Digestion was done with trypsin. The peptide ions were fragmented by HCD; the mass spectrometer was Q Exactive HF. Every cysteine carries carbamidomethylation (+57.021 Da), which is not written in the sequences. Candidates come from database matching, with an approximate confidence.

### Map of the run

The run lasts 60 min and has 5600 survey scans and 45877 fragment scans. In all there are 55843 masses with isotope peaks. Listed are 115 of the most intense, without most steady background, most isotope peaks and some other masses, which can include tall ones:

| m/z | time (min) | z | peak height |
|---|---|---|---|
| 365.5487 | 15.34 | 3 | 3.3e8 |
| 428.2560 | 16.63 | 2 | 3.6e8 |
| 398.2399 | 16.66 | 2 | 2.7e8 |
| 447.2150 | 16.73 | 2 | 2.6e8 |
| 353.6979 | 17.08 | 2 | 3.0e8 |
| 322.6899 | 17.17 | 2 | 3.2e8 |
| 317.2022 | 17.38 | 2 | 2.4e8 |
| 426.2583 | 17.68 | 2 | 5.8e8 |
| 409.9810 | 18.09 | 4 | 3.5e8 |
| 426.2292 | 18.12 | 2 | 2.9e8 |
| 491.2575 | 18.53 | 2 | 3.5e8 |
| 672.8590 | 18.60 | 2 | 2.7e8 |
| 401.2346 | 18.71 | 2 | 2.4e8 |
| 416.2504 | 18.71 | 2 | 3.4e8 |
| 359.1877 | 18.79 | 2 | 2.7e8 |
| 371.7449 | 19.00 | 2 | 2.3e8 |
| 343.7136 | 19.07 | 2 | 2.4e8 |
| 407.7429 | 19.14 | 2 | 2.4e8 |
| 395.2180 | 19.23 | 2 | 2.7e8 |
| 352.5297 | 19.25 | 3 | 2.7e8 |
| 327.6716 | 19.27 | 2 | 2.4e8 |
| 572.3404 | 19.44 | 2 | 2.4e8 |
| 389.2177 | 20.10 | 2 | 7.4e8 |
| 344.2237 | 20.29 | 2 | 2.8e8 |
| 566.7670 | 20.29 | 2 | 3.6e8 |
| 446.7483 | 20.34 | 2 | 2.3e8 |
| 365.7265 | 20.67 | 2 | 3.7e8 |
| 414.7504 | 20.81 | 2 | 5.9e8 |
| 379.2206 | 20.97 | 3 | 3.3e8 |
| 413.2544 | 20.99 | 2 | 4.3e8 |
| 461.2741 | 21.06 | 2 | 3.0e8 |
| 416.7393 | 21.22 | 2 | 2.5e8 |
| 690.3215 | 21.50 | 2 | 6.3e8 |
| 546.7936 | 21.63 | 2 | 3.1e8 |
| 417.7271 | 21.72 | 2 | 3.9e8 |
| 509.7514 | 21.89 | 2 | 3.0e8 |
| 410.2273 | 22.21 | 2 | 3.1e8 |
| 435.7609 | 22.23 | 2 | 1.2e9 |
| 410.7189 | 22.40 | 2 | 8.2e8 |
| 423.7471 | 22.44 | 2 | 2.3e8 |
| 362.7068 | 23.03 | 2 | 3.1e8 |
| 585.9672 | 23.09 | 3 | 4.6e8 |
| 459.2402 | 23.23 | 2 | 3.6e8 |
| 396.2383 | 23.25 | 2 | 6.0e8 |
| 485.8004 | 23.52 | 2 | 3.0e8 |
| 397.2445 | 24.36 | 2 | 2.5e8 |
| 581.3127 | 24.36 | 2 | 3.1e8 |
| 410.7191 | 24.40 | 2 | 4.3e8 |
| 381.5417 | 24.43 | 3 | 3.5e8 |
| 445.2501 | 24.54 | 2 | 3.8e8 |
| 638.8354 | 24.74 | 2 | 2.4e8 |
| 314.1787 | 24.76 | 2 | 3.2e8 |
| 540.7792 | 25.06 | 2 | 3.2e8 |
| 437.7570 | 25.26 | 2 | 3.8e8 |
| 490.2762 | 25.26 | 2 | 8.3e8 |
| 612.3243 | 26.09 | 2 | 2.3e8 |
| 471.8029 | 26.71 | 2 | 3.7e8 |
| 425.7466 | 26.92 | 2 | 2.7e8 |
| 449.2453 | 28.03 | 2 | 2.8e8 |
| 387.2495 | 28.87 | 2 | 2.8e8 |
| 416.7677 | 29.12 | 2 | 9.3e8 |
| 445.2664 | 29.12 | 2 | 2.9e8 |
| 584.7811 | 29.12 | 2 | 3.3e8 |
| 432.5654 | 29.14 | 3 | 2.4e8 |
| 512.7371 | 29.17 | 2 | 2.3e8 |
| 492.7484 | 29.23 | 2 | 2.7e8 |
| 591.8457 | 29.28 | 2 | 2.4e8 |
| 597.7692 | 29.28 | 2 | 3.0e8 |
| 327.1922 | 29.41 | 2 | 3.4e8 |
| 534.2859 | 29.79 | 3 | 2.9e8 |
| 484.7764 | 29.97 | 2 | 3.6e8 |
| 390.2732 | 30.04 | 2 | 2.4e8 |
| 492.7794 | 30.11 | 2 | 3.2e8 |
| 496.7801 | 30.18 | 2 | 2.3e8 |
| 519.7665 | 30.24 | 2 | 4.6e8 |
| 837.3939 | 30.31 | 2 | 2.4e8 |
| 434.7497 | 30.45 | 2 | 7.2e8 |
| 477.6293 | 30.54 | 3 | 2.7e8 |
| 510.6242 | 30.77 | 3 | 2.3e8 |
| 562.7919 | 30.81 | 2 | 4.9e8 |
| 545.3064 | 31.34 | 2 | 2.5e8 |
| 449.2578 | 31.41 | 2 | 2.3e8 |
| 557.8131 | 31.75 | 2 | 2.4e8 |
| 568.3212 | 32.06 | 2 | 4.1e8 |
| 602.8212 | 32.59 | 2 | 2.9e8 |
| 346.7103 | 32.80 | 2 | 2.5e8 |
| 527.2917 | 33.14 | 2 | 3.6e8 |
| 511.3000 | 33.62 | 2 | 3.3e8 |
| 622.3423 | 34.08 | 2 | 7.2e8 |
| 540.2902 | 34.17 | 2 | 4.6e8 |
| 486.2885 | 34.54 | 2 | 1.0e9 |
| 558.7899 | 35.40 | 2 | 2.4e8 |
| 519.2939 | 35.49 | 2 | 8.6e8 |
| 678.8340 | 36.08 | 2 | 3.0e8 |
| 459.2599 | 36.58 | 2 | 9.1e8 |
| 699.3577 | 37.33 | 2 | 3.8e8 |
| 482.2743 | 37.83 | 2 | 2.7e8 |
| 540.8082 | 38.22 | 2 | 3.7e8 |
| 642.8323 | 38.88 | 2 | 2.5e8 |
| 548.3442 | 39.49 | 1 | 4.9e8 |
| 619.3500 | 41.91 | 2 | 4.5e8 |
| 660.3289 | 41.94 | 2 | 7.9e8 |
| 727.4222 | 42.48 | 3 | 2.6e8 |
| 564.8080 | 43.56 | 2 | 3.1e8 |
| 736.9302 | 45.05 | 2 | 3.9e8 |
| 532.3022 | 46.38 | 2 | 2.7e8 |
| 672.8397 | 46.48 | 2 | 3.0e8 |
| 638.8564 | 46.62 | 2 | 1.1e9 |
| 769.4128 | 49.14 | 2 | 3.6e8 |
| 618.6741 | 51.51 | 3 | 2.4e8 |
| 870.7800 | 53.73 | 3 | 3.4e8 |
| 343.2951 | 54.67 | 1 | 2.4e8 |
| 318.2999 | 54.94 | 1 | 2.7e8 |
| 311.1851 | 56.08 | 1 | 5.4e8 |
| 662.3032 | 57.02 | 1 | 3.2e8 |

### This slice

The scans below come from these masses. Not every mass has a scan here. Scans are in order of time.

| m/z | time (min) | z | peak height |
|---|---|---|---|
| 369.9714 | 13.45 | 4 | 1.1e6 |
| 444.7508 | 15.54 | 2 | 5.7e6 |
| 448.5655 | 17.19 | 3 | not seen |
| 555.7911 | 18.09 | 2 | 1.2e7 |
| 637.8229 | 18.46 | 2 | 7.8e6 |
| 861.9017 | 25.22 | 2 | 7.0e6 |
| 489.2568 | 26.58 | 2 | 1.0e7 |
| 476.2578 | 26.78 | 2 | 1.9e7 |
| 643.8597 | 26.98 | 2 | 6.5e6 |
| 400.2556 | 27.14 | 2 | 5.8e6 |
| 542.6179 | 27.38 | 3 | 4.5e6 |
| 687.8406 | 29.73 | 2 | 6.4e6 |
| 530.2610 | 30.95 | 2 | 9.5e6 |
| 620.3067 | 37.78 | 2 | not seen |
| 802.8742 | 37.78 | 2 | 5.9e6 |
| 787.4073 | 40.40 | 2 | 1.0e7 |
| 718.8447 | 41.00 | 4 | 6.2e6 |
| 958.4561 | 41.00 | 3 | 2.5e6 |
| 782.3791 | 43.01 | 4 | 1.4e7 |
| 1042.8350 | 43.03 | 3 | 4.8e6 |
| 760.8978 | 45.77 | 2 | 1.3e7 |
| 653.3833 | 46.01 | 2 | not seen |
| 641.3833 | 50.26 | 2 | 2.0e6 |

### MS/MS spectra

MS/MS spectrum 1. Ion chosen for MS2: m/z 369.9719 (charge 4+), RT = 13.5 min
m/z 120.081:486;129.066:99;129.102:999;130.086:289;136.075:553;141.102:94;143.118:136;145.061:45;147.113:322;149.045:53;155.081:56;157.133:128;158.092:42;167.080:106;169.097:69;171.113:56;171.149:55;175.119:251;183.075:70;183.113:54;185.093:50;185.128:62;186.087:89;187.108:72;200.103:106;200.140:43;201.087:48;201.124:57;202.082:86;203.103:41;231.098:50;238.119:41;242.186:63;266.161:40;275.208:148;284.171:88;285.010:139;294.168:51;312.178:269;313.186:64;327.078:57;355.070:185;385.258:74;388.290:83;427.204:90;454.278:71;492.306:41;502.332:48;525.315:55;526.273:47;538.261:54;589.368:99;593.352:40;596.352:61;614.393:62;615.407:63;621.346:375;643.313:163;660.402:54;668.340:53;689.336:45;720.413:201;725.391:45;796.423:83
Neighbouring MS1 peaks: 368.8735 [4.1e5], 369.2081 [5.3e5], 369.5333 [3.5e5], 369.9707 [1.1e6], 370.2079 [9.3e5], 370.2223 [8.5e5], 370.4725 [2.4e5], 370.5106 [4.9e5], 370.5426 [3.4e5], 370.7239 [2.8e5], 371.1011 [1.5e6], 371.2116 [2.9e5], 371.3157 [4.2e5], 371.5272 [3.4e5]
Best match: HRVVEVPASNLKK
ID confidence: confident, 99%
Close rivals: nothing close
Peak identities: 129.102 is y1-H2O+, 130.086 is y1-NH3+, 147.113 is y1+, 275.208 is y2+, 294.168 is b2+, 388.290 is y3+, 492.306 is b4+, 502.332 is y4+, 589.368 is y5+, 593.352 is a5+, 621.346 is b5+, 660.402 is y6+, 720.413 is b6+

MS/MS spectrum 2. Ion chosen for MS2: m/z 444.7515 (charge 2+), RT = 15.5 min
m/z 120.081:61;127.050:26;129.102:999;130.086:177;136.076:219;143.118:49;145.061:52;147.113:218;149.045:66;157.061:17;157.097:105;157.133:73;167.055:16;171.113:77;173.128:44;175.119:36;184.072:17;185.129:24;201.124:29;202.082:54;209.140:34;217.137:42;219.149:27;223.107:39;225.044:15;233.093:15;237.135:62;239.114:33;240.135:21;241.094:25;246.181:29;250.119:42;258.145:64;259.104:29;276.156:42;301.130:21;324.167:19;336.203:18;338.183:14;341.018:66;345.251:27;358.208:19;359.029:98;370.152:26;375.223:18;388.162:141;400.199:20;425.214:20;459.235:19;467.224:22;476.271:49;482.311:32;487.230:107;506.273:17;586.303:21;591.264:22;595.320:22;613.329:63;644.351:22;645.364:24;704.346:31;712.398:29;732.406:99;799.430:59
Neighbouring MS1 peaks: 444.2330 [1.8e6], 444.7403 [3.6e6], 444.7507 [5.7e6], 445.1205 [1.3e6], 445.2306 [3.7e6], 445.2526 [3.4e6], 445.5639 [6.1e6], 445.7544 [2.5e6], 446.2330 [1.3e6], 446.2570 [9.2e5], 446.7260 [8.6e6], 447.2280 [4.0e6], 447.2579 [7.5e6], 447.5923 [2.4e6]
Best match: GVSYHVVK
ID confidence: confident, 99%
Close rivals: nothing close
Peak identities: 129.102 is a2+, 130.086 is y1-NH3+, 136.076 is imm. Y, 147.113 is y1+, 157.097 is b2+, 209.140 is internal HV-CO, 237.135 is internal HV, 246.181 is y2+, 301.130 is internal YH, 336.203 is internal HVV, 345.251 is y3+, 370.152 is internal SYH-H2O, 388.162 is internal SYH, 400.199 is internal YHV, 482.311 is y4+, 487.230 is internal VSYH, 645.364 is y5+, 732.406 is y6+

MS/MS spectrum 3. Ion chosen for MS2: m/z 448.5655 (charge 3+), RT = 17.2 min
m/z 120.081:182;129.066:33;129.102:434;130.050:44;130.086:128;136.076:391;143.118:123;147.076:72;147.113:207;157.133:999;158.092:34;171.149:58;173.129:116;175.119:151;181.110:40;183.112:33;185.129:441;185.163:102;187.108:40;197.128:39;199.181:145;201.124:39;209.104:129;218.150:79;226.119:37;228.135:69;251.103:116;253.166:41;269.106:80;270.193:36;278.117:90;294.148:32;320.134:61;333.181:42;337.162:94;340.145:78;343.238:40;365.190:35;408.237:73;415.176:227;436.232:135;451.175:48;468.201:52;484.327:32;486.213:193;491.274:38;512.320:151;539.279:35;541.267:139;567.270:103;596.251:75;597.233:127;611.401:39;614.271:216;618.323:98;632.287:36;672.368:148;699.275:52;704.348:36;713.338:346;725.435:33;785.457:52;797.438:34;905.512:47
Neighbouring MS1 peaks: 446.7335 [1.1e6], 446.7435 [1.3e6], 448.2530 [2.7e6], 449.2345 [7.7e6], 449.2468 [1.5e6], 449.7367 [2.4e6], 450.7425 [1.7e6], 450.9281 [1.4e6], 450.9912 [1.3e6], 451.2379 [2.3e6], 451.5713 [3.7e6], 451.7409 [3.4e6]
Best match: TRGPEVEELDAK
ID confidence: fairly confident, 90%
Close rivals: nothing close
Peak identities: 129.102 is y1-H2O+, 130.086 is y1-NH3+, 147.113 is y1+, 158.092 is b3++, 201.124 is y2-NH3+, 218.150 is y2+, 333.181 is y3+, 541.267 is b5+, 704.348 is y6+

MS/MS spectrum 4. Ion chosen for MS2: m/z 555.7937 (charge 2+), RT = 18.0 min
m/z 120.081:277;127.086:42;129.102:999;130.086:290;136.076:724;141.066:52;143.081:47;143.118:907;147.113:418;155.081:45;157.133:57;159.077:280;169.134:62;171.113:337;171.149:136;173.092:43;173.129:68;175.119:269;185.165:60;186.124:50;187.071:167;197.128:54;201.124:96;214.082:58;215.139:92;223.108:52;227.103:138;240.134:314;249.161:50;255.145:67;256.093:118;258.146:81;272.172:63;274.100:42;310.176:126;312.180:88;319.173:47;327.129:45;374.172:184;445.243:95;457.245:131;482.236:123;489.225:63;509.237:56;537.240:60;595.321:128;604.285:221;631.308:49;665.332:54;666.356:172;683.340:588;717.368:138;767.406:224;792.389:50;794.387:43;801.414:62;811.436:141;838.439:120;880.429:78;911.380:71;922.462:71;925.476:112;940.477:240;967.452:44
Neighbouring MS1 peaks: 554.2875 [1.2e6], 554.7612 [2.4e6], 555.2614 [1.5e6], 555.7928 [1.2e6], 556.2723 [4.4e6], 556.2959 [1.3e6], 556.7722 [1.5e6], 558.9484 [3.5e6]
Best match: AVEKPEFYK
ID confidence: confident, 99%
Close rivals: nothing close
Peak identities: 120.081 is imm. F, 129.102 is y1-H2O+, 130.086 is y1-NH3+, 136.076 is imm. Y, 143.118 is a2+, 147.113 is y1+, 171.113 is b2+, 227.103 is internal PE, 240.134 is internal EK-H2O, 258.146 is internal EK, 310.176 is y2+, 374.172 is internal PEF, 457.245 is y3+, 665.332 is y5-H2O+, 683.340 is y5+, 801.414 is b7+, 811.436 is y6+, 922.462 is y7-H2O+, 940.477 is y7+

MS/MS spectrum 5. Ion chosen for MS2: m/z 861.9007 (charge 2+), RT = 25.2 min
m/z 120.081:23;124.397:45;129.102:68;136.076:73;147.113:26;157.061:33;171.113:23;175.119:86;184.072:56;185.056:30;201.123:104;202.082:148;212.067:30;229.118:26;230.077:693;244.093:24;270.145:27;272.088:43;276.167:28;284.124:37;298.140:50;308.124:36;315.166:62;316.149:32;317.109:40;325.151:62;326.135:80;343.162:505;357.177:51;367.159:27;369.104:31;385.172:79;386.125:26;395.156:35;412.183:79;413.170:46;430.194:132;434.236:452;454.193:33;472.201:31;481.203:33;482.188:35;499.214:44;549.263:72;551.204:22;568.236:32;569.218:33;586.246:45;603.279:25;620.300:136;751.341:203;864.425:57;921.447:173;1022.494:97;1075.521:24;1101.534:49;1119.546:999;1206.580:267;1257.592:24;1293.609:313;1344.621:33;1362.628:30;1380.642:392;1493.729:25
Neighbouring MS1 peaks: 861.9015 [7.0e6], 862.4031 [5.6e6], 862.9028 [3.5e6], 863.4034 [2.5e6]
Best match: NDLSSSPTGLMADGTTR
ID confidence: confident, 99%
Close rivals: nothing close
Peak identities: 171.113 is internal GL, 175.119 is y1+, 201.123 is internal LS, 202.082 is a2+, 212.067 is b2-H2O+, 229.118 is internal DL, 230.077 is b2+, 244.093 is internal ADG, 276.167 is y2+, 298.140 is internal DLS-H2O, 315.166 is a3+, 316.149 is internal DLS, 325.151 is b3-H2O+, 326.135 is b3-NH3+, 343.162 is b3+, 412.183 is b4-H2O+, 413.170 is b4-NH3+, 430.194 is b4+, 434.236 is y4+, 499.214 is b5-H2O+, 549.263 is y5+, 586.246 is b6-H2O+, 603.279 is y6-NH3+, 620.300 is y6+, 751.341 is y7+, 864.425 is y8+, 921.447 is y9+, 1022.494 is y10+, 1101.534 is y11-H2O+, 1119.546 is y11+, 1206.580 is y12+, 1293.609 is y13+, 1362.628 is y14-H2O+, 1380.642 is y14+, 1493.729 is y15+

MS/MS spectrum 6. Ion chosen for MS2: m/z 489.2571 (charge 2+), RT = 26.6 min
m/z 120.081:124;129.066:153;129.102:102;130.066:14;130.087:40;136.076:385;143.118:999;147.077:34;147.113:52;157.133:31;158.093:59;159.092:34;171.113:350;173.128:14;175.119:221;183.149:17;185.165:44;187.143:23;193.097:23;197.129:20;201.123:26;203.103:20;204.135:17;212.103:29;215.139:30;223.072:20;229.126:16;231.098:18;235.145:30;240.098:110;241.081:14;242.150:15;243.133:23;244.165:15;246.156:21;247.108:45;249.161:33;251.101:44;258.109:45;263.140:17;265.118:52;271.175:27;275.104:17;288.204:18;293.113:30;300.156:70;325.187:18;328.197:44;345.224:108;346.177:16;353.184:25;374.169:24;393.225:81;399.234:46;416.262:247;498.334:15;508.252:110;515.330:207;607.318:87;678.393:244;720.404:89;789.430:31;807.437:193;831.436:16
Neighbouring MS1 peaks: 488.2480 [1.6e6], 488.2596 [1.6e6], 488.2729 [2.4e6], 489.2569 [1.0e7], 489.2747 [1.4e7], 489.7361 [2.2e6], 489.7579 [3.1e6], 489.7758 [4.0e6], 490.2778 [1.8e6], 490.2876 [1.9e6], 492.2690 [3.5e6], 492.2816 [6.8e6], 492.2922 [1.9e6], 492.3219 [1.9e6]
Best match: EQLVDFAR
ID confidence: confident, 99%
Close rivals: nothing close
Peak identities: 120.081 is imm. F, 158.093 is y1-NH3+, 175.119 is y1+, 240.098 is b2-H2O+, 241.081 is b2-NH3+, 246.156 is y2+, 258.109 is b2+, 353.184 is b3-H2O+, 393.225 is y3+, 508.252 is y4+, 607.318 is y5+, 720.404 is y6+, 831.436 is y7-NH3+

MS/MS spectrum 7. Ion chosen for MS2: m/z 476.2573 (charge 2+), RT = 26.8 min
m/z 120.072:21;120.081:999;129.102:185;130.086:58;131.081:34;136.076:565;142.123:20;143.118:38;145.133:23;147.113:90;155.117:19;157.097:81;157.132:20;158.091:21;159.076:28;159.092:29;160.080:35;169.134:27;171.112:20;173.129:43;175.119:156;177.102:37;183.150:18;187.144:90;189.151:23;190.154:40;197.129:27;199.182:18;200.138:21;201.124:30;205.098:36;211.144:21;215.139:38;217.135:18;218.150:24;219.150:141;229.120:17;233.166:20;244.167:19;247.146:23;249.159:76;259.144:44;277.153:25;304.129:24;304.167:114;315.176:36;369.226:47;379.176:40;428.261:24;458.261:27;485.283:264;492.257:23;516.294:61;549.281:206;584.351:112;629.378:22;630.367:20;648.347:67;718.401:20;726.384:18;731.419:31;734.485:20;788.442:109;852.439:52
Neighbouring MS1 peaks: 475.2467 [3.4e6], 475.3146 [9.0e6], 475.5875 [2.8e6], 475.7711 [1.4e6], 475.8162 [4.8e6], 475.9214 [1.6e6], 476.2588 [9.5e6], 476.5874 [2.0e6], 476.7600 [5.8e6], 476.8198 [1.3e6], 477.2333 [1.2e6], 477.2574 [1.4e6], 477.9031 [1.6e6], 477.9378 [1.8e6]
Best match: VGFVGLGM(+15.99)R
ID confidence: confident, 99%
Close rivals: nothing close
Peak identities: 120.081 is imm. F, 129.102 is a2+, 143.118 is internal GL-CO, 157.097 is b2+, 158.091 is y1-NH3+, 171.112 is internal GL, 175.119 is y1+, 177.102 is internal GF-CO, 205.098 is internal GF, 219.150 is internal FV-CO, 247.146 is internal FV, 304.167 is b3+, 315.176 is y3-CH4SO+, 379.176 is y3+, 428.261 is y4-CH4SO+, 485.283 is y5-CH4SO+, 492.257 is y4+, 549.281 is y5+, 584.351 is y6-CH4SO+, 630.367 is b7+, 648.347 is y6+, 731.419 is y7-CH4SO+, 788.442 is y8-CH4SO+, 852.439 is y8+

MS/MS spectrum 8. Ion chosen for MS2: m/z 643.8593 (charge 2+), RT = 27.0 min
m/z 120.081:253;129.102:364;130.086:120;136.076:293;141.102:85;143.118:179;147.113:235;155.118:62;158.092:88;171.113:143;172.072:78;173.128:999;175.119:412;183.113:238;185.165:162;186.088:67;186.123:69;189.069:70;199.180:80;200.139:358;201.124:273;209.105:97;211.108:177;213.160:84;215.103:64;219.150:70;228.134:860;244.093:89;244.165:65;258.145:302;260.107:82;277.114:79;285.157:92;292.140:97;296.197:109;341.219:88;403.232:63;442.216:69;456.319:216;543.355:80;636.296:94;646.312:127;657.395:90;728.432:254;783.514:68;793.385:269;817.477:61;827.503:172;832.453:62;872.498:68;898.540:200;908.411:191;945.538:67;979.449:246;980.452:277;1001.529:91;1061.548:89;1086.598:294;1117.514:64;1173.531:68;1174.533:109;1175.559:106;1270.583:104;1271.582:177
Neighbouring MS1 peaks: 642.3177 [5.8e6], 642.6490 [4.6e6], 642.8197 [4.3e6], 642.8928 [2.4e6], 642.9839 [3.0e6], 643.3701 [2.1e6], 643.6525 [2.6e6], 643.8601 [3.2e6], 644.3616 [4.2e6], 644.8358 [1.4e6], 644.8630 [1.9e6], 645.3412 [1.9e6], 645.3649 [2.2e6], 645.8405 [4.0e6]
Best match: TVGMAVANSPLVK
ID confidence: confident, 99%
Close rivals: nothing close
Peak identities: 129.102 is y1-H2O+, 130.086 is y1-NH3+, 147.113 is y1+, 173.128 is a2+, 183.113 is b2-H2O+, 201.124 is b2+, 258.145 is b3+, 260.107 is internal GMA, 285.157 is internal VAN, 442.216 is b5-H2O+, 456.319 is y4+, 543.355 is y5+, 657.395 is y6+, 728.432 is y7+, 827.503 is y8+, 898.540 is y9+, 1086.598 is y11+

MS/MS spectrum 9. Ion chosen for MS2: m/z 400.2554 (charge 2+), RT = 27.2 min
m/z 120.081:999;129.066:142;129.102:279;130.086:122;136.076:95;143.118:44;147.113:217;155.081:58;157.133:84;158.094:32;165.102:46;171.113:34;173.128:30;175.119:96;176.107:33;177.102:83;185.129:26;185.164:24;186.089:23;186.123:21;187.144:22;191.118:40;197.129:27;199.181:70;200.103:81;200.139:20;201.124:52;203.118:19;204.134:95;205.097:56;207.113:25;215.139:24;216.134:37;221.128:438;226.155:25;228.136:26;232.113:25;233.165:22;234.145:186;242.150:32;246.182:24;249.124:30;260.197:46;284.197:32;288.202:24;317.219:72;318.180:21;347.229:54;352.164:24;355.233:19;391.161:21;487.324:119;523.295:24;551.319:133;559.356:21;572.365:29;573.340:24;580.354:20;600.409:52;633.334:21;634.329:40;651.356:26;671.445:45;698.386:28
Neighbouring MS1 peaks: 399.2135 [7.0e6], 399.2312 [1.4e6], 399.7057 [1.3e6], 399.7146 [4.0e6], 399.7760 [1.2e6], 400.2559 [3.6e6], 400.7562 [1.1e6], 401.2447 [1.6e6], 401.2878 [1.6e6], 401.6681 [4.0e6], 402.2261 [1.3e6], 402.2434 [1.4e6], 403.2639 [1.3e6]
Best match: GAALGLLGK
ID confidence: fairly confident, 85%
Close rivals: nothing close
Peak identities: 129.066 is b2+, 129.102 is y1-H2O+, 130.086 is y1-NH3+, 147.113 is y1+, 186.123 is y2-H2O+, 200.103 is b3+, 204.134 is y2+, 317.219 is y3+, 487.324 is y5+, 600.409 is y6+, 671.445 is y7+

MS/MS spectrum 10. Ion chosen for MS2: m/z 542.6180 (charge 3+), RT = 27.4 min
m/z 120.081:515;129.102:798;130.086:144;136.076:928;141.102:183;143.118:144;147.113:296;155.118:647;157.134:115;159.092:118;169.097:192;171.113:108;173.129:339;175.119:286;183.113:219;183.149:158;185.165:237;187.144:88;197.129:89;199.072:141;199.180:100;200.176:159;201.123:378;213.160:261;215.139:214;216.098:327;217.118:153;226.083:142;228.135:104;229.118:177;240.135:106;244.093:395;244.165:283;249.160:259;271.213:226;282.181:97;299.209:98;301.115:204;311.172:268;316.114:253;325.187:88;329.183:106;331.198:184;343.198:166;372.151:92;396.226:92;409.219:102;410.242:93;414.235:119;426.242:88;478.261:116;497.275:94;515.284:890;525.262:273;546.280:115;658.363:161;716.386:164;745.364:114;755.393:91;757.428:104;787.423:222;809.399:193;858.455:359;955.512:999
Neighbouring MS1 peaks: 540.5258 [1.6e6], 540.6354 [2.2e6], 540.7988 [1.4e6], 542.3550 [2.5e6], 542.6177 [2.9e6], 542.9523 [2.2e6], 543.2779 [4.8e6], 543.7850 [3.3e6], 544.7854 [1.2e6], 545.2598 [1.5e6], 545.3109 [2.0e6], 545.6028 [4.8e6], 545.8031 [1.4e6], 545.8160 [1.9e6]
Best match: NEGAVTVPAAGLHFSR
ID confidence: confident, 99%
Close rivals: nothing close
Peak identities: 120.081 is imm. F, 175.119 is y1+, 216.098 is a2+, 226.083 is b2-H2O+, 228.135 is internal GAV, 240.135 is internal PAA, 244.093 is b2+, 301.115 is b3+, 329.183 is internal GAVT, 372.151 is b4+, 409.219 is y3+, 410.242 is internal PAAGL, 478.261 is y9++, 546.280 is y4+, 716.386 is y6+, 787.423 is y7+, 858.455 is y8+, 955.512 is y9+

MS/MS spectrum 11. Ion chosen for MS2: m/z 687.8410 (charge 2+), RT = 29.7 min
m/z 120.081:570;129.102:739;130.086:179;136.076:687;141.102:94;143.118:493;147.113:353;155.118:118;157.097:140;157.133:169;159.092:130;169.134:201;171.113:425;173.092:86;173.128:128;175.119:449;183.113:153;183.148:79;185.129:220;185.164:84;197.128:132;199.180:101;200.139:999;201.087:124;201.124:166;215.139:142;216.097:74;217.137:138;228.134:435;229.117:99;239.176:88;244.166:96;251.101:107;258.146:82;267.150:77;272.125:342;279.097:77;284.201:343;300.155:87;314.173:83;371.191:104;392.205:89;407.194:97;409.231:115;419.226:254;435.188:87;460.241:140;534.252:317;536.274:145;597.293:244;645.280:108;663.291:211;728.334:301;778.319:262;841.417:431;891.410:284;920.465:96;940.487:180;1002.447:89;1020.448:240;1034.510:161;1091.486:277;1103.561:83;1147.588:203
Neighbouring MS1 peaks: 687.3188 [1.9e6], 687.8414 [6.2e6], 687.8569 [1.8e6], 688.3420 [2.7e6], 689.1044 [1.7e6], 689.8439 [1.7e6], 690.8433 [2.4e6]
Best match: GVDYVIMGMPHR
ID confidence: fairly confident, 90%
Close rivals: nothing close
Peak identities: 129.102 is a2+, 136.076 is imm. Y, 157.097 is b2+, 175.119 is y1+, 272.125 is b3+, 392.205 is y3-NH3+, 407.194 is a4+, 409.231 is y3+, 435.188 is b4+, 534.252 is b5+, 597.293 is y5+, 728.334 is y6+, 841.417 is y7+, 940.487 is y8+

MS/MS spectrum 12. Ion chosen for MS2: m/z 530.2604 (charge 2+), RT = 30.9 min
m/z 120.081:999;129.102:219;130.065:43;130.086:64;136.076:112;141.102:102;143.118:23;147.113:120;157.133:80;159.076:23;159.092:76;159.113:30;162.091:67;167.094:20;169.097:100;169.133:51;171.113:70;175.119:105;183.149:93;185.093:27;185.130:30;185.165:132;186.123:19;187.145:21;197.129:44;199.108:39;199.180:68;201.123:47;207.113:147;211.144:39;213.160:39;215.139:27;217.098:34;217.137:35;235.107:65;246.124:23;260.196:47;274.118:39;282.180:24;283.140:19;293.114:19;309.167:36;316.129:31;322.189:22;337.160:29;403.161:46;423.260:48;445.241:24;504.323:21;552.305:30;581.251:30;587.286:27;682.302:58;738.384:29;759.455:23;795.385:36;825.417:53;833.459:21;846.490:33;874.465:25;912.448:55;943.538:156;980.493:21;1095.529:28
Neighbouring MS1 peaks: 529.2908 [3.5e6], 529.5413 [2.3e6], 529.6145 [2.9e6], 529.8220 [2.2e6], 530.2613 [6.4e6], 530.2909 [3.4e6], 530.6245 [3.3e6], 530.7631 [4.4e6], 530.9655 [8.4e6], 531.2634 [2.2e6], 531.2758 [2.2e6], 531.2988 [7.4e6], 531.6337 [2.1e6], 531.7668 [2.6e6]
Best match: FSSWEYLK
ID confidence: confident, 99%
Close rivals: nothing close
Peak identities: 120.081 is imm. F, 129.102 is y1-H2O+, 130.086 is y1-NH3+, 136.076 is imm. Y, 147.113 is y1+, 159.092 is imm. W, 207.113 is a2+, 217.098 is b2-H2O+, 235.107 is b2+, 246.124 is internal SW-CO, 260.196 is y2+, 274.118 is internal SW, 293.114 is internal EY, 316.129 is internal WE, 403.161 is internal SWE, 423.260 is y3+, 552.305 is y4+, 738.384 is y5+, 825.417 is y6+, 912.448 is y7+

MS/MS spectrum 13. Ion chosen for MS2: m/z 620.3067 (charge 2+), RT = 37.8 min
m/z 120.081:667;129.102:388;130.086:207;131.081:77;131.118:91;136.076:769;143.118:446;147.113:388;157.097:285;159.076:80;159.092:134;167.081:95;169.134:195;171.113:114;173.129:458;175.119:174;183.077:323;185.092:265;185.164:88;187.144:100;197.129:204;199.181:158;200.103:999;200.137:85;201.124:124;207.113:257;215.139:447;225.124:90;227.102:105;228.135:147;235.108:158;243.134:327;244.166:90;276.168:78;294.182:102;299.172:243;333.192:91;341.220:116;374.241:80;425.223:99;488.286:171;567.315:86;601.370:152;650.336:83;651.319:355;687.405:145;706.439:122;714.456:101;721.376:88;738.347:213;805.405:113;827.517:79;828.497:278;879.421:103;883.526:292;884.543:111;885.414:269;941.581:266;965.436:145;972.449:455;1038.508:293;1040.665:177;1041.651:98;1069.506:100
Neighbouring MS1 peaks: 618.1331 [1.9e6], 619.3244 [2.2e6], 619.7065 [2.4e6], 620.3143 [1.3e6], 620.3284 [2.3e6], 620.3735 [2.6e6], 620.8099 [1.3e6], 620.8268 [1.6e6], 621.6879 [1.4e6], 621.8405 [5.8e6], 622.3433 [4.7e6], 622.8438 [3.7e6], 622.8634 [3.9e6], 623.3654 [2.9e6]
Best match: GLPSFSPEMFK
ID confidence: fairly confident, 90%
Close rivals: GIPSFSPEMFK [doubtful, 5%]
Peak identities for the first candidate: 120.081 is imm. F, 129.102 is y1-H2O+, 130.086 is y1-NH3+, 143.118 is a2+, 147.113 is y1+, 171.113 is b2+, 276.168 is y2-H2O+, 294.182 is y2+, 425.223 is y3+, 651.319 is y5+, 738.347 is y6+, 885.414 is y7+, 972.449 is y8+, 1069.506 is y9+

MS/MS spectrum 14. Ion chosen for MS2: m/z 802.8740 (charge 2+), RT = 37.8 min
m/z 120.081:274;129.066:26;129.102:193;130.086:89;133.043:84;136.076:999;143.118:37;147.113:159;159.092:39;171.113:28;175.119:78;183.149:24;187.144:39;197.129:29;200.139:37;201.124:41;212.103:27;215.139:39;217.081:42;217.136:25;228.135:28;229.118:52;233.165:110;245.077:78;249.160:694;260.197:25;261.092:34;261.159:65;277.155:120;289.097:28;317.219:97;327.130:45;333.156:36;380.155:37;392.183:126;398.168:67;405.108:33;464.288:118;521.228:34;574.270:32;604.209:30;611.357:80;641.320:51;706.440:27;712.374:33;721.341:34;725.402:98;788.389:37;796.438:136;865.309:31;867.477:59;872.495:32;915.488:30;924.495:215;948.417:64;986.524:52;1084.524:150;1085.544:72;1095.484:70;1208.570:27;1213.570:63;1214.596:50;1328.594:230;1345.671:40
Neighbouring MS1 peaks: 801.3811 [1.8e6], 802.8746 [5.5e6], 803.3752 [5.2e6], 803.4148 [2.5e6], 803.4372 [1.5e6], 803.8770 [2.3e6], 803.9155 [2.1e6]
Best match: YIDECGAANFFGIK
ID confidence: confident, 99%
Close rivals: nothing close
Peak identities: 120.081 is imm. F, 129.066 is internal GA, 129.102 is y1-H2O+, 130.086 is y1-NH3+, 133.043 is imm. C(cam), 136.076 is imm. Y, 143.118 is internal GI-CO, 147.113 is y1+, 171.113 is internal GI, 201.124 is internal ID-CO, 217.081 is internal DE-CO, 229.118 is internal ID, 245.077 is internal DE, 249.160 is a2+, 260.197 is y2+, 277.155 is b2+, 289.097 is internal CGA, 317.219 is y3+, 333.156 is internal ANF, 392.183 is b3+, 405.108 is internal DEC, 464.288 is y4+, 521.228 is b4+, 611.357 is y5+, 721.341 is y13++, 725.402 is y6+, 796.438 is y7+, 867.477 is y8+, 924.495 is y9+, 1084.524 is y10+, 1213.570 is y11+, 1328.594 is y12+

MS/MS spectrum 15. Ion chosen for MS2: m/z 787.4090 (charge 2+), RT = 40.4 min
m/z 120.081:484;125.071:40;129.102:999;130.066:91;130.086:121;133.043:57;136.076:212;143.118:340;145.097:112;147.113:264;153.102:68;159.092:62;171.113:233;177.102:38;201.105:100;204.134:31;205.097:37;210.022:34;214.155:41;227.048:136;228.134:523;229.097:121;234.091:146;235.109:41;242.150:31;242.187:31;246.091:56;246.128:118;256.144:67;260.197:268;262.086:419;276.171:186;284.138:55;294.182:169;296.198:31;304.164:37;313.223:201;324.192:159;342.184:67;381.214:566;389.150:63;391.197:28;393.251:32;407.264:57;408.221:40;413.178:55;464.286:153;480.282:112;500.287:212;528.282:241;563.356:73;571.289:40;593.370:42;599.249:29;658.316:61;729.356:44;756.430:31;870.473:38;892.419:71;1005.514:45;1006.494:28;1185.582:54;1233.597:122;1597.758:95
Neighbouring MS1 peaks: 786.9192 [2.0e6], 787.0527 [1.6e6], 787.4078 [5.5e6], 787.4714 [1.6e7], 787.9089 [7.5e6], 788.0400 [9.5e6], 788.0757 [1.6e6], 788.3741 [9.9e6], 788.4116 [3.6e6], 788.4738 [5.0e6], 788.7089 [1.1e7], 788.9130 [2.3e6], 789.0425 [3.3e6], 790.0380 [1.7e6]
Best match: VAGIPMIYASYGFGK
ID confidence: confident, 99%
Close rivals: nothing close
Peak identities: 120.081 is imm. F, 129.102 is y1-H2O+, 130.086 is y1-NH3+, 136.076 is imm. Y, 143.118 is a2+, 147.113 is y1+, 153.102 is b2-H2O+, 171.113 is b2+, 204.134 is y2+, 228.134 is b3+, 242.150 is internal AGI, 342.184 is internal IPM, 391.197 is y4-NH3+, 408.221 is y4+, 571.289 is y5+, 658.316 is y6+, 729.356 is y7+, 892.419 is y8+, 1233.597 is y11+
Likely also present: TCIDFKPWEGEENYISVFK [z=3] - 262.086 is b2+, 294.182 is y2+, 393.251 is y3+, 480.282 is y4+, 593.370 is y5+, 756.430 is y6+, 870.473 is y7+, 1185.582 is y10+, 1597.758 is y13+

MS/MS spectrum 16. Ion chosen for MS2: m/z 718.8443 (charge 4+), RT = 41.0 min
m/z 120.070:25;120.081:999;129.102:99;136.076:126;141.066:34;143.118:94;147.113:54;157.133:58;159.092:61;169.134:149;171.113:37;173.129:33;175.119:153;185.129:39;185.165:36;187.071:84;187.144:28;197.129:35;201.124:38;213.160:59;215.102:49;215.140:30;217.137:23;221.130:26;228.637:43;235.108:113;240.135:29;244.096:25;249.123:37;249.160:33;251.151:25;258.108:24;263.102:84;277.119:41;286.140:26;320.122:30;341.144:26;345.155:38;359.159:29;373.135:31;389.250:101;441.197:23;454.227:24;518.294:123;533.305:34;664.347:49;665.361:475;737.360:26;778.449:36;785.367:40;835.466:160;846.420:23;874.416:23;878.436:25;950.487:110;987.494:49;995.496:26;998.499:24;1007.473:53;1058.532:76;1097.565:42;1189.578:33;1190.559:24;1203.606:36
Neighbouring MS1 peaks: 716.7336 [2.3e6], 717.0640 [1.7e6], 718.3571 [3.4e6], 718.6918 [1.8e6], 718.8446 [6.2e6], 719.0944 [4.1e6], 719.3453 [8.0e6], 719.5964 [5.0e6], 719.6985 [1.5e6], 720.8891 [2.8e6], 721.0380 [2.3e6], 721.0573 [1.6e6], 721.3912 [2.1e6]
Best match: ADATIHQHLAMGEGEVDFDGIFETLR
ID confidence: confident, 99%
Close rivals: nothing close
Peak identities: 120.081 is imm. F, 143.118 is internal GI-CO, 157.133 is internal LA-CO, 171.113 is internal GI, 175.119 is y1+, 185.129 is internal LA, 187.071 is b2+, 187.144 is internal TI-CO, 197.129 is internal TI-H2O, 215.102 is internal VD, 215.140 is internal TI, 235.108 is internal DF-CO, 249.123 is internal FE-CO, 251.151 is internal IH, 258.108 is b3+, 263.102 is internal DF, 277.119 is internal FE, 286.140 is internal GEV, 320.122 is internal FDG, 341.144 is b4-H2O+, 359.159 is b4+, 373.135 is internal GEGE, 389.250 is y3+, 454.227 is b5-H2O+, 518.294 is y4+, 665.361 is y5+, 737.360 is b7+, 778.449 is y6+, 835.466 is y7+, 846.420 is a8+, 874.416 is b8+, 950.487 is y8+, 987.494 is b9+, 1058.532 is b10+, 1097.565 is y9+, 1189.578 is b11+

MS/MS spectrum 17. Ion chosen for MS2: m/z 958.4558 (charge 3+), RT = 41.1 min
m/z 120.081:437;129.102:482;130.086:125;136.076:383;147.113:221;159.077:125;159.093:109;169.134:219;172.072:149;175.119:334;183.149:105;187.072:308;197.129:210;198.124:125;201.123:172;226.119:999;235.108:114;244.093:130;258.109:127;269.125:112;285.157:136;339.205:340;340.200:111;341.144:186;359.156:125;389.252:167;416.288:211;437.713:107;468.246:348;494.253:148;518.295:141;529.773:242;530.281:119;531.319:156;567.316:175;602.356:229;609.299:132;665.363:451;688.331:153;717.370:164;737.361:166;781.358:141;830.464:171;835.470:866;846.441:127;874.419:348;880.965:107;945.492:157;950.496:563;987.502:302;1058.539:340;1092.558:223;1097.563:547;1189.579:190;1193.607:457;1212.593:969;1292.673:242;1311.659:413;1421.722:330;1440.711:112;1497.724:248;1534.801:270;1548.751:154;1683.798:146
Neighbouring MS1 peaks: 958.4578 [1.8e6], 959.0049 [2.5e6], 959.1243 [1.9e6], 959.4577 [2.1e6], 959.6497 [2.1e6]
Best match: ADATIHQHLAMGEGEVDFDGIFETLR at M+1
ID confidence: confident, 99%
Close rivals: nothing close
Peak identities: 120.081 is imm. F, 159.077 is a2+, 175.119 is y1+, 187.072 is b2+, 244.093 is internal GEG, 258.109 is b3+, 341.144 is b4-H2O+, 359.156 is b4+, 389.252 is y3+, 437.713 is b8++, 494.253 is b9++, 518.295 is y4+, 529.773 is b10++, 609.299 is b6+, 665.363 is y5+, 688.331 is b13++, 737.361 is b7+, 781.358 is b15++, 835.470 is y7+, 874.419 is b8+, 950.496 is y8+, 987.502 is b9+, 1058.539 is b10+, 1097.563 is y9+, 1189.579 is b11+, 1212.593 is y10+, 1311.659 is y11+, 1440.711 is y12+, 1497.724 is y13+, 1683.798 is y15+

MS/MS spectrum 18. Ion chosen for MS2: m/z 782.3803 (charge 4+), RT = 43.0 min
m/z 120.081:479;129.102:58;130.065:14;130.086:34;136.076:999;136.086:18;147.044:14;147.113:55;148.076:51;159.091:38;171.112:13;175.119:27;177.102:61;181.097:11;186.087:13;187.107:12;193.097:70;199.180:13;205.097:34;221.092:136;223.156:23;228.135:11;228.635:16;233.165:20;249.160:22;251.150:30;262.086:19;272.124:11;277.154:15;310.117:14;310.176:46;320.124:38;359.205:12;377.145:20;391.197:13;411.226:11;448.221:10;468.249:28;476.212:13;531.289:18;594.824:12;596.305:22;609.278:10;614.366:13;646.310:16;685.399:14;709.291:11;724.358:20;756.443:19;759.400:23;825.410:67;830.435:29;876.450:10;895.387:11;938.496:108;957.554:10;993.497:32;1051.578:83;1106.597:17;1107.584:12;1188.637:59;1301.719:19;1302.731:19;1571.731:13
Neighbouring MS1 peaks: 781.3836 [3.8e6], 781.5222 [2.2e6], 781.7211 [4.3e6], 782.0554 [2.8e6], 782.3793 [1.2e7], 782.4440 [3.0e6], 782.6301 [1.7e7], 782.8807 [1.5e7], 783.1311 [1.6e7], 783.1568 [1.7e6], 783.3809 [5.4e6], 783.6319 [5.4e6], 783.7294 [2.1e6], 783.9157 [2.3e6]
Best match: YGFGN(+0.98)VQGDHWLGTEYLHLLTQQGTYK
ID confidence: tentative, 55%
Close rivals: YGFGNVQGDHWLGTEYLHLLTQQGTYK at M+1 [doubtful, 15%]; YGFGNVQ(+0.98)GDHWLGTEYLHLLTQQGTYK [doubtful, 15%]
Peak identities for the first candidate: 120.081 is imm. F, 129.102 is y1-H2O+, 130.086 is y1-NH3+, 136.076 is imm. Y, 147.113 is y1+, 159.091 is imm. W, 171.112 is internal LG, 177.102 is internal GF-CO, 186.087 is internal QG, 193.097 is a2+, 205.097 is internal GF, 221.092 is b2+, 223.156 is internal LH-CO, 228.135 is internal VQ, 249.160 is internal YL-CO, 251.150 is internal LH, 272.124 is internal GN(+0.98)V, 277.154 is internal YL, 310.117 is internal GDH, 310.176 is y2+, 320.124 is internal FGN(+0.98), 377.145 is internal GFGN(+0.98), 411.226 is y3+, 468.249 is y4+, 594.824 is y10++, 596.305 is y5+, 724.358 is y6+, 825.410 is y7+, 876.450 is y15++, 938.496 is y8+, 1051.578 is y9+, 1188.637 is y10+, 1301.719 is y11+, 1302.731 is y11+ isotope

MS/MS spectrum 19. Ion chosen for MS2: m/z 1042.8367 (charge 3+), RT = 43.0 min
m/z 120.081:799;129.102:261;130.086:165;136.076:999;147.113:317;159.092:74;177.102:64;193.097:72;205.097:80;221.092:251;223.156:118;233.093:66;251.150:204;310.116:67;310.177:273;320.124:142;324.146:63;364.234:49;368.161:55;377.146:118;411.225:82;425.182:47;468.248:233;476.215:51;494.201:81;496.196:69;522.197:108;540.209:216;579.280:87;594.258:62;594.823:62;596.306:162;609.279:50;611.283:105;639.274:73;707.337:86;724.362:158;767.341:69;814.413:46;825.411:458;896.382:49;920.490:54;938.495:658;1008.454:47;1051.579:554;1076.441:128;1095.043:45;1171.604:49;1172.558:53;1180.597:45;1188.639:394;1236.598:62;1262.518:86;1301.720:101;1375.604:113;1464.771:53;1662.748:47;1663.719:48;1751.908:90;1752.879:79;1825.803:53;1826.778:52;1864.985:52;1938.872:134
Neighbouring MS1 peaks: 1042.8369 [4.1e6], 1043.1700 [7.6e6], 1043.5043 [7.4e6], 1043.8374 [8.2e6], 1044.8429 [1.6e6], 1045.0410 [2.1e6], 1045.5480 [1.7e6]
Best match: YGFGN(+0.98)VQGDHWLGTEYLHLLTQQGTYK
ID confidence: confident, 99%
Close rivals: nothing close
Peak identities: 120.081 is imm. F, 129.102 is y1-H2O+, 130.086 is y1-NH3+, 136.076 is imm. Y, 147.113 is y1+, 159.092 is imm. W, 177.102 is internal GF-CO, 193.097 is a2+, 205.097 is internal GF, 221.092 is b2+, 223.156 is internal LH-CO, 251.150 is internal LH, 310.116 is internal GDH, 310.177 is y2+, 320.124 is internal FGN(+0.98), 324.146 is internal HW, 364.234 is internal LHL, 368.161 is b3+, 377.146 is internal GFGN(+0.98), 411.225 is y3+, 425.182 is b4+, 468.248 is y4+, 496.196 is internal GDHW, 522.197 is b5-H2O+, 540.209 is b5+, 579.280 is y5-NH3+, 594.823 is y10++, 596.306 is y5+, 611.283 is a6+, 639.274 is b6+, 707.337 is y6-NH3+, 724.362 is y6+, 767.341 is b7+, 825.411 is y7+, 920.490 is y8-H2O+, 938.495 is y8+, 1051.579 is y9+, 1076.441 is b10+, 1171.604 is y10-NH3+, 1180.597 is y20++, 1188.639 is y10+, 1262.518 is b11+, 1301.720 is y11+, 1375.604 is b12+, 1464.771 is y12+, 1751.908 is y15+, 1825.803 is b16+, 1864.985 is y16+, 1938.872 is b17+

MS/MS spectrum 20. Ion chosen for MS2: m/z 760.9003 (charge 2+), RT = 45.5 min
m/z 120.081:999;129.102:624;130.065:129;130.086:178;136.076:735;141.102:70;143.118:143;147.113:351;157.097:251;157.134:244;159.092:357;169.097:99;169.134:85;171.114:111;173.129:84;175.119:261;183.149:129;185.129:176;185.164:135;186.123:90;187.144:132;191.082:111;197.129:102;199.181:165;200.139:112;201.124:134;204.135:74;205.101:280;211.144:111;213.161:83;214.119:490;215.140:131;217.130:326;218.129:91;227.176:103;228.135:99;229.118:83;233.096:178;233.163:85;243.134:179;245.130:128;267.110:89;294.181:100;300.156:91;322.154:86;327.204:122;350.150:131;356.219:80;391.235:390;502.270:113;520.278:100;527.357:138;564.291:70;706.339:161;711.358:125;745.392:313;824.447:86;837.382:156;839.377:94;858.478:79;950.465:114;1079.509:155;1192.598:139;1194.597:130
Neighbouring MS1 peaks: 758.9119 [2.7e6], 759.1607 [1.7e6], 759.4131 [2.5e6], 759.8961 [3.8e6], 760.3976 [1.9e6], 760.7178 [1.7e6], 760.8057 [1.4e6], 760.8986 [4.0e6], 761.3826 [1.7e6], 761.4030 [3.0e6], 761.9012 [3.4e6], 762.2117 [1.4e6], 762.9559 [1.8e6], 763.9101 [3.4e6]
Best match: VNILEIMGEEPFK at M+2
ID confidence: confident, 99%
Close rivals: nothing close
Peak identities: 120.081 is imm. F, 129.102 is y1-H2O+, 130.086 is y1-NH3+, 147.113 is y1+, 186.123 is a2+, 214.119 is b2+, 294.181 is y2+, 327.204 is b3+, 356.219 is internal ILE, 391.235 is y3+, 502.270 is y4-H2O+, 520.278 is y4+, 706.339 is y6+, 837.382 is y7+, 950.465 is y8+, 1079.509 is y9+, 1192.598 is y10+

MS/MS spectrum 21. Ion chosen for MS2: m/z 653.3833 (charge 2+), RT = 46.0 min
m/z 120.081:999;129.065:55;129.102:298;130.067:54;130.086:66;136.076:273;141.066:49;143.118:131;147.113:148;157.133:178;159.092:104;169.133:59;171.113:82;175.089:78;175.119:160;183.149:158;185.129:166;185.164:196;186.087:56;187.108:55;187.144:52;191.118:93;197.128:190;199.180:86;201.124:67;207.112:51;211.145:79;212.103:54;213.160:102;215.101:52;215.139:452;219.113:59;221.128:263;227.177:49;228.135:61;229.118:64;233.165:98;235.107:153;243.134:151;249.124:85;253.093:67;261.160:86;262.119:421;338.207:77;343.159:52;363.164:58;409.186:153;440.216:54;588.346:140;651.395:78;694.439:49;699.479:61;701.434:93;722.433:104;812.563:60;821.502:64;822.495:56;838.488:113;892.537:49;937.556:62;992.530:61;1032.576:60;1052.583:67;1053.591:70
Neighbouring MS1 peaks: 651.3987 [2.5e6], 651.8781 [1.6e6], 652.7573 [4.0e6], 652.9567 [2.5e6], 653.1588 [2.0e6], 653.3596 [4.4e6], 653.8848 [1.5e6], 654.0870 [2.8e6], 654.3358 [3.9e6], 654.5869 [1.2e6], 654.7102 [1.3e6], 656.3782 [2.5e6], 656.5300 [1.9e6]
Best match: TFNMIVLGGLLK
ID confidence: fairly confident, 90%
Close rivals: nothing close
Peak identities: 120.081 is imm. F, 129.102 is y1-H2O+, 130.086 is y1-NH3+, 147.113 is y1+, 221.128 is a2+, 228.135 is internal LGG, 249.124 is b2+, 363.164 is b3+, 699.479 is y7+, 812.563 is y8+

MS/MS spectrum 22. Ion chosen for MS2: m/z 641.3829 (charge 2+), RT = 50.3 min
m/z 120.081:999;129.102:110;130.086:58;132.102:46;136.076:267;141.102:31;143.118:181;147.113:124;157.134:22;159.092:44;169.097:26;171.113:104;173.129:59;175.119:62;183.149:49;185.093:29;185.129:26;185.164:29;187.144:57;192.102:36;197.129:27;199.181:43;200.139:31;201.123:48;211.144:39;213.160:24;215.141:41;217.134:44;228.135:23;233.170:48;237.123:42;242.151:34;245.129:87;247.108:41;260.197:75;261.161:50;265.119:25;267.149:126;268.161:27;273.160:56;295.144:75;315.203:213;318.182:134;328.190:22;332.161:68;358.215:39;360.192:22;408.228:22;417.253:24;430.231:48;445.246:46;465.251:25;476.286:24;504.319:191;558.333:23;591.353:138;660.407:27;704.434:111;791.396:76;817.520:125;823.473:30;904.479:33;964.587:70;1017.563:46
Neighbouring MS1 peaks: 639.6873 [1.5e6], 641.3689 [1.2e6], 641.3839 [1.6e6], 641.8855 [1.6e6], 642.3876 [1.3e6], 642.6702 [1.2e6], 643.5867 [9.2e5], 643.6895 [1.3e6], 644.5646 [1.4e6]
Best match: GLFFLISPFIK
ID confidence: confident, 99%
Close rivals: nothing close
Peak identities: 120.081 is imm. F, 129.102 is y1-H2O+, 130.086 is y1-NH3+, 143.118 is a2+, 147.113 is y1+, 171.113 is b2+, 173.129 is internal IS-CO, 185.093 is internal SP, 201.123 is internal IS, 217.134 is internal PF-CO, 245.129 is internal PF, 260.197 is y2+, 261.161 is internal LF, 267.149 is internal FF-CO, 295.144 is internal FF, 318.182 is b3+, 332.161 is internal SPF, 358.215 is internal PFI, 408.228 is internal LFF, 445.246 is internal ISPF, 465.251 is b4+, 504.319 is y4+, 591.353 is y5+, 704.434 is y6+, 817.520 is y7+, 964.587 is y8+

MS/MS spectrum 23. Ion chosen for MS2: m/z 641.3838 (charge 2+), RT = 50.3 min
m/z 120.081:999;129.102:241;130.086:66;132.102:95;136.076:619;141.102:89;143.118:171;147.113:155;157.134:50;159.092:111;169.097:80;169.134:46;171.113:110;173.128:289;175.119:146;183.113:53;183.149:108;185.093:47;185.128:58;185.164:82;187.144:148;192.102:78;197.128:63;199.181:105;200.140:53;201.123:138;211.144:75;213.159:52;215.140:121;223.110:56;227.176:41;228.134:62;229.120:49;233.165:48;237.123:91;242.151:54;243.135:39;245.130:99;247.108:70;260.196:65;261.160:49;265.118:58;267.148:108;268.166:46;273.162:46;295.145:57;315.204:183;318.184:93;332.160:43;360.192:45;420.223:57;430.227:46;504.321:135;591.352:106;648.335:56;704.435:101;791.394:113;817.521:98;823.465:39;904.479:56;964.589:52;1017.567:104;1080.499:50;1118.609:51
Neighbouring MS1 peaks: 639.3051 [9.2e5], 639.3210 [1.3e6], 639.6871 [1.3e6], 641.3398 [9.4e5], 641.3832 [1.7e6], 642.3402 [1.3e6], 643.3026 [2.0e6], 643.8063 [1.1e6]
The same precursor as scan 22 and at about the same time. Recurring here: that scan's b3+, y1+, y2+, y4+, y5+, y6+, y7+ and y8+.
Best match: GLFFLISPFIK
ID confidence: confident, 99%
Close rivals: nothing close
Peak identities: 120.081 is imm. F, 129.102 is y1-H2O+, 130.086 is y1-NH3+, 143.118 is a2+, 147.113 is y1+, 171.113 is b2+, 260.196 is y2+, 318.184 is b3+, 332.160 is internal SPF, 504.321 is y4+, 591.352 is y5+, 704.435 is y6+, 817.521 is y7+, 964.589 is y8+

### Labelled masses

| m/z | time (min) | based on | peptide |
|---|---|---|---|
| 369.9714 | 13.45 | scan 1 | HRVVEVPASNLKK |
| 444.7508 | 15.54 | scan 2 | GVSYHVVK |
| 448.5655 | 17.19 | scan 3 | TRGPEVEELDAK |
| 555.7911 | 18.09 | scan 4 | AVEKPEFYK |
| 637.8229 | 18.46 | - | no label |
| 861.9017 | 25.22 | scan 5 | NDLSSSPTGLMADGTTR |
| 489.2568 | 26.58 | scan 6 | EQLVDFAR |
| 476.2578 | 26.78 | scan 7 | VGFVGLGM(+15.99)R |
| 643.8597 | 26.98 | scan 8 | TVGMAVANSPLVK |
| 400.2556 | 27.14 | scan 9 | GAALGLLGK |
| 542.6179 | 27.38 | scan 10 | NEGAVTVPAAGLHFSR |
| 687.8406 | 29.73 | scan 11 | GVDYVIMGMPHR |
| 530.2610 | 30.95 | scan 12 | FSSWEYLK |
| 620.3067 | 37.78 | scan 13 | GLPSFSPEMFK |
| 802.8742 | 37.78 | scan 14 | YIDECGAANFFGIK |
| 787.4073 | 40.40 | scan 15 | VAGIPMIYASYGFGK |
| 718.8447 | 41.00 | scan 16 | ADATIHQHLAMGEGEVDFDGIFETLR |
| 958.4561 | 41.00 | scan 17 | ADATIHQHLAMGEGEVDFDGIFETLR at M+1 |
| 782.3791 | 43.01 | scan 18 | YGFGN(+0.98)VQGDHWLGTEYLHLLTQQGTYK (uncertain) |
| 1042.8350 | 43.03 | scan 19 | YGFGN(+0.98)VQGDHWLGTEYLHLLTQQGTYK |
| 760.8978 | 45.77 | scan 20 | VNILEIMGEEPFK at M+2 |
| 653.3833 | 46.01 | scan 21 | TFNMIVLGGLLK |
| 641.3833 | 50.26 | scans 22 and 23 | GLFFLISPFIK |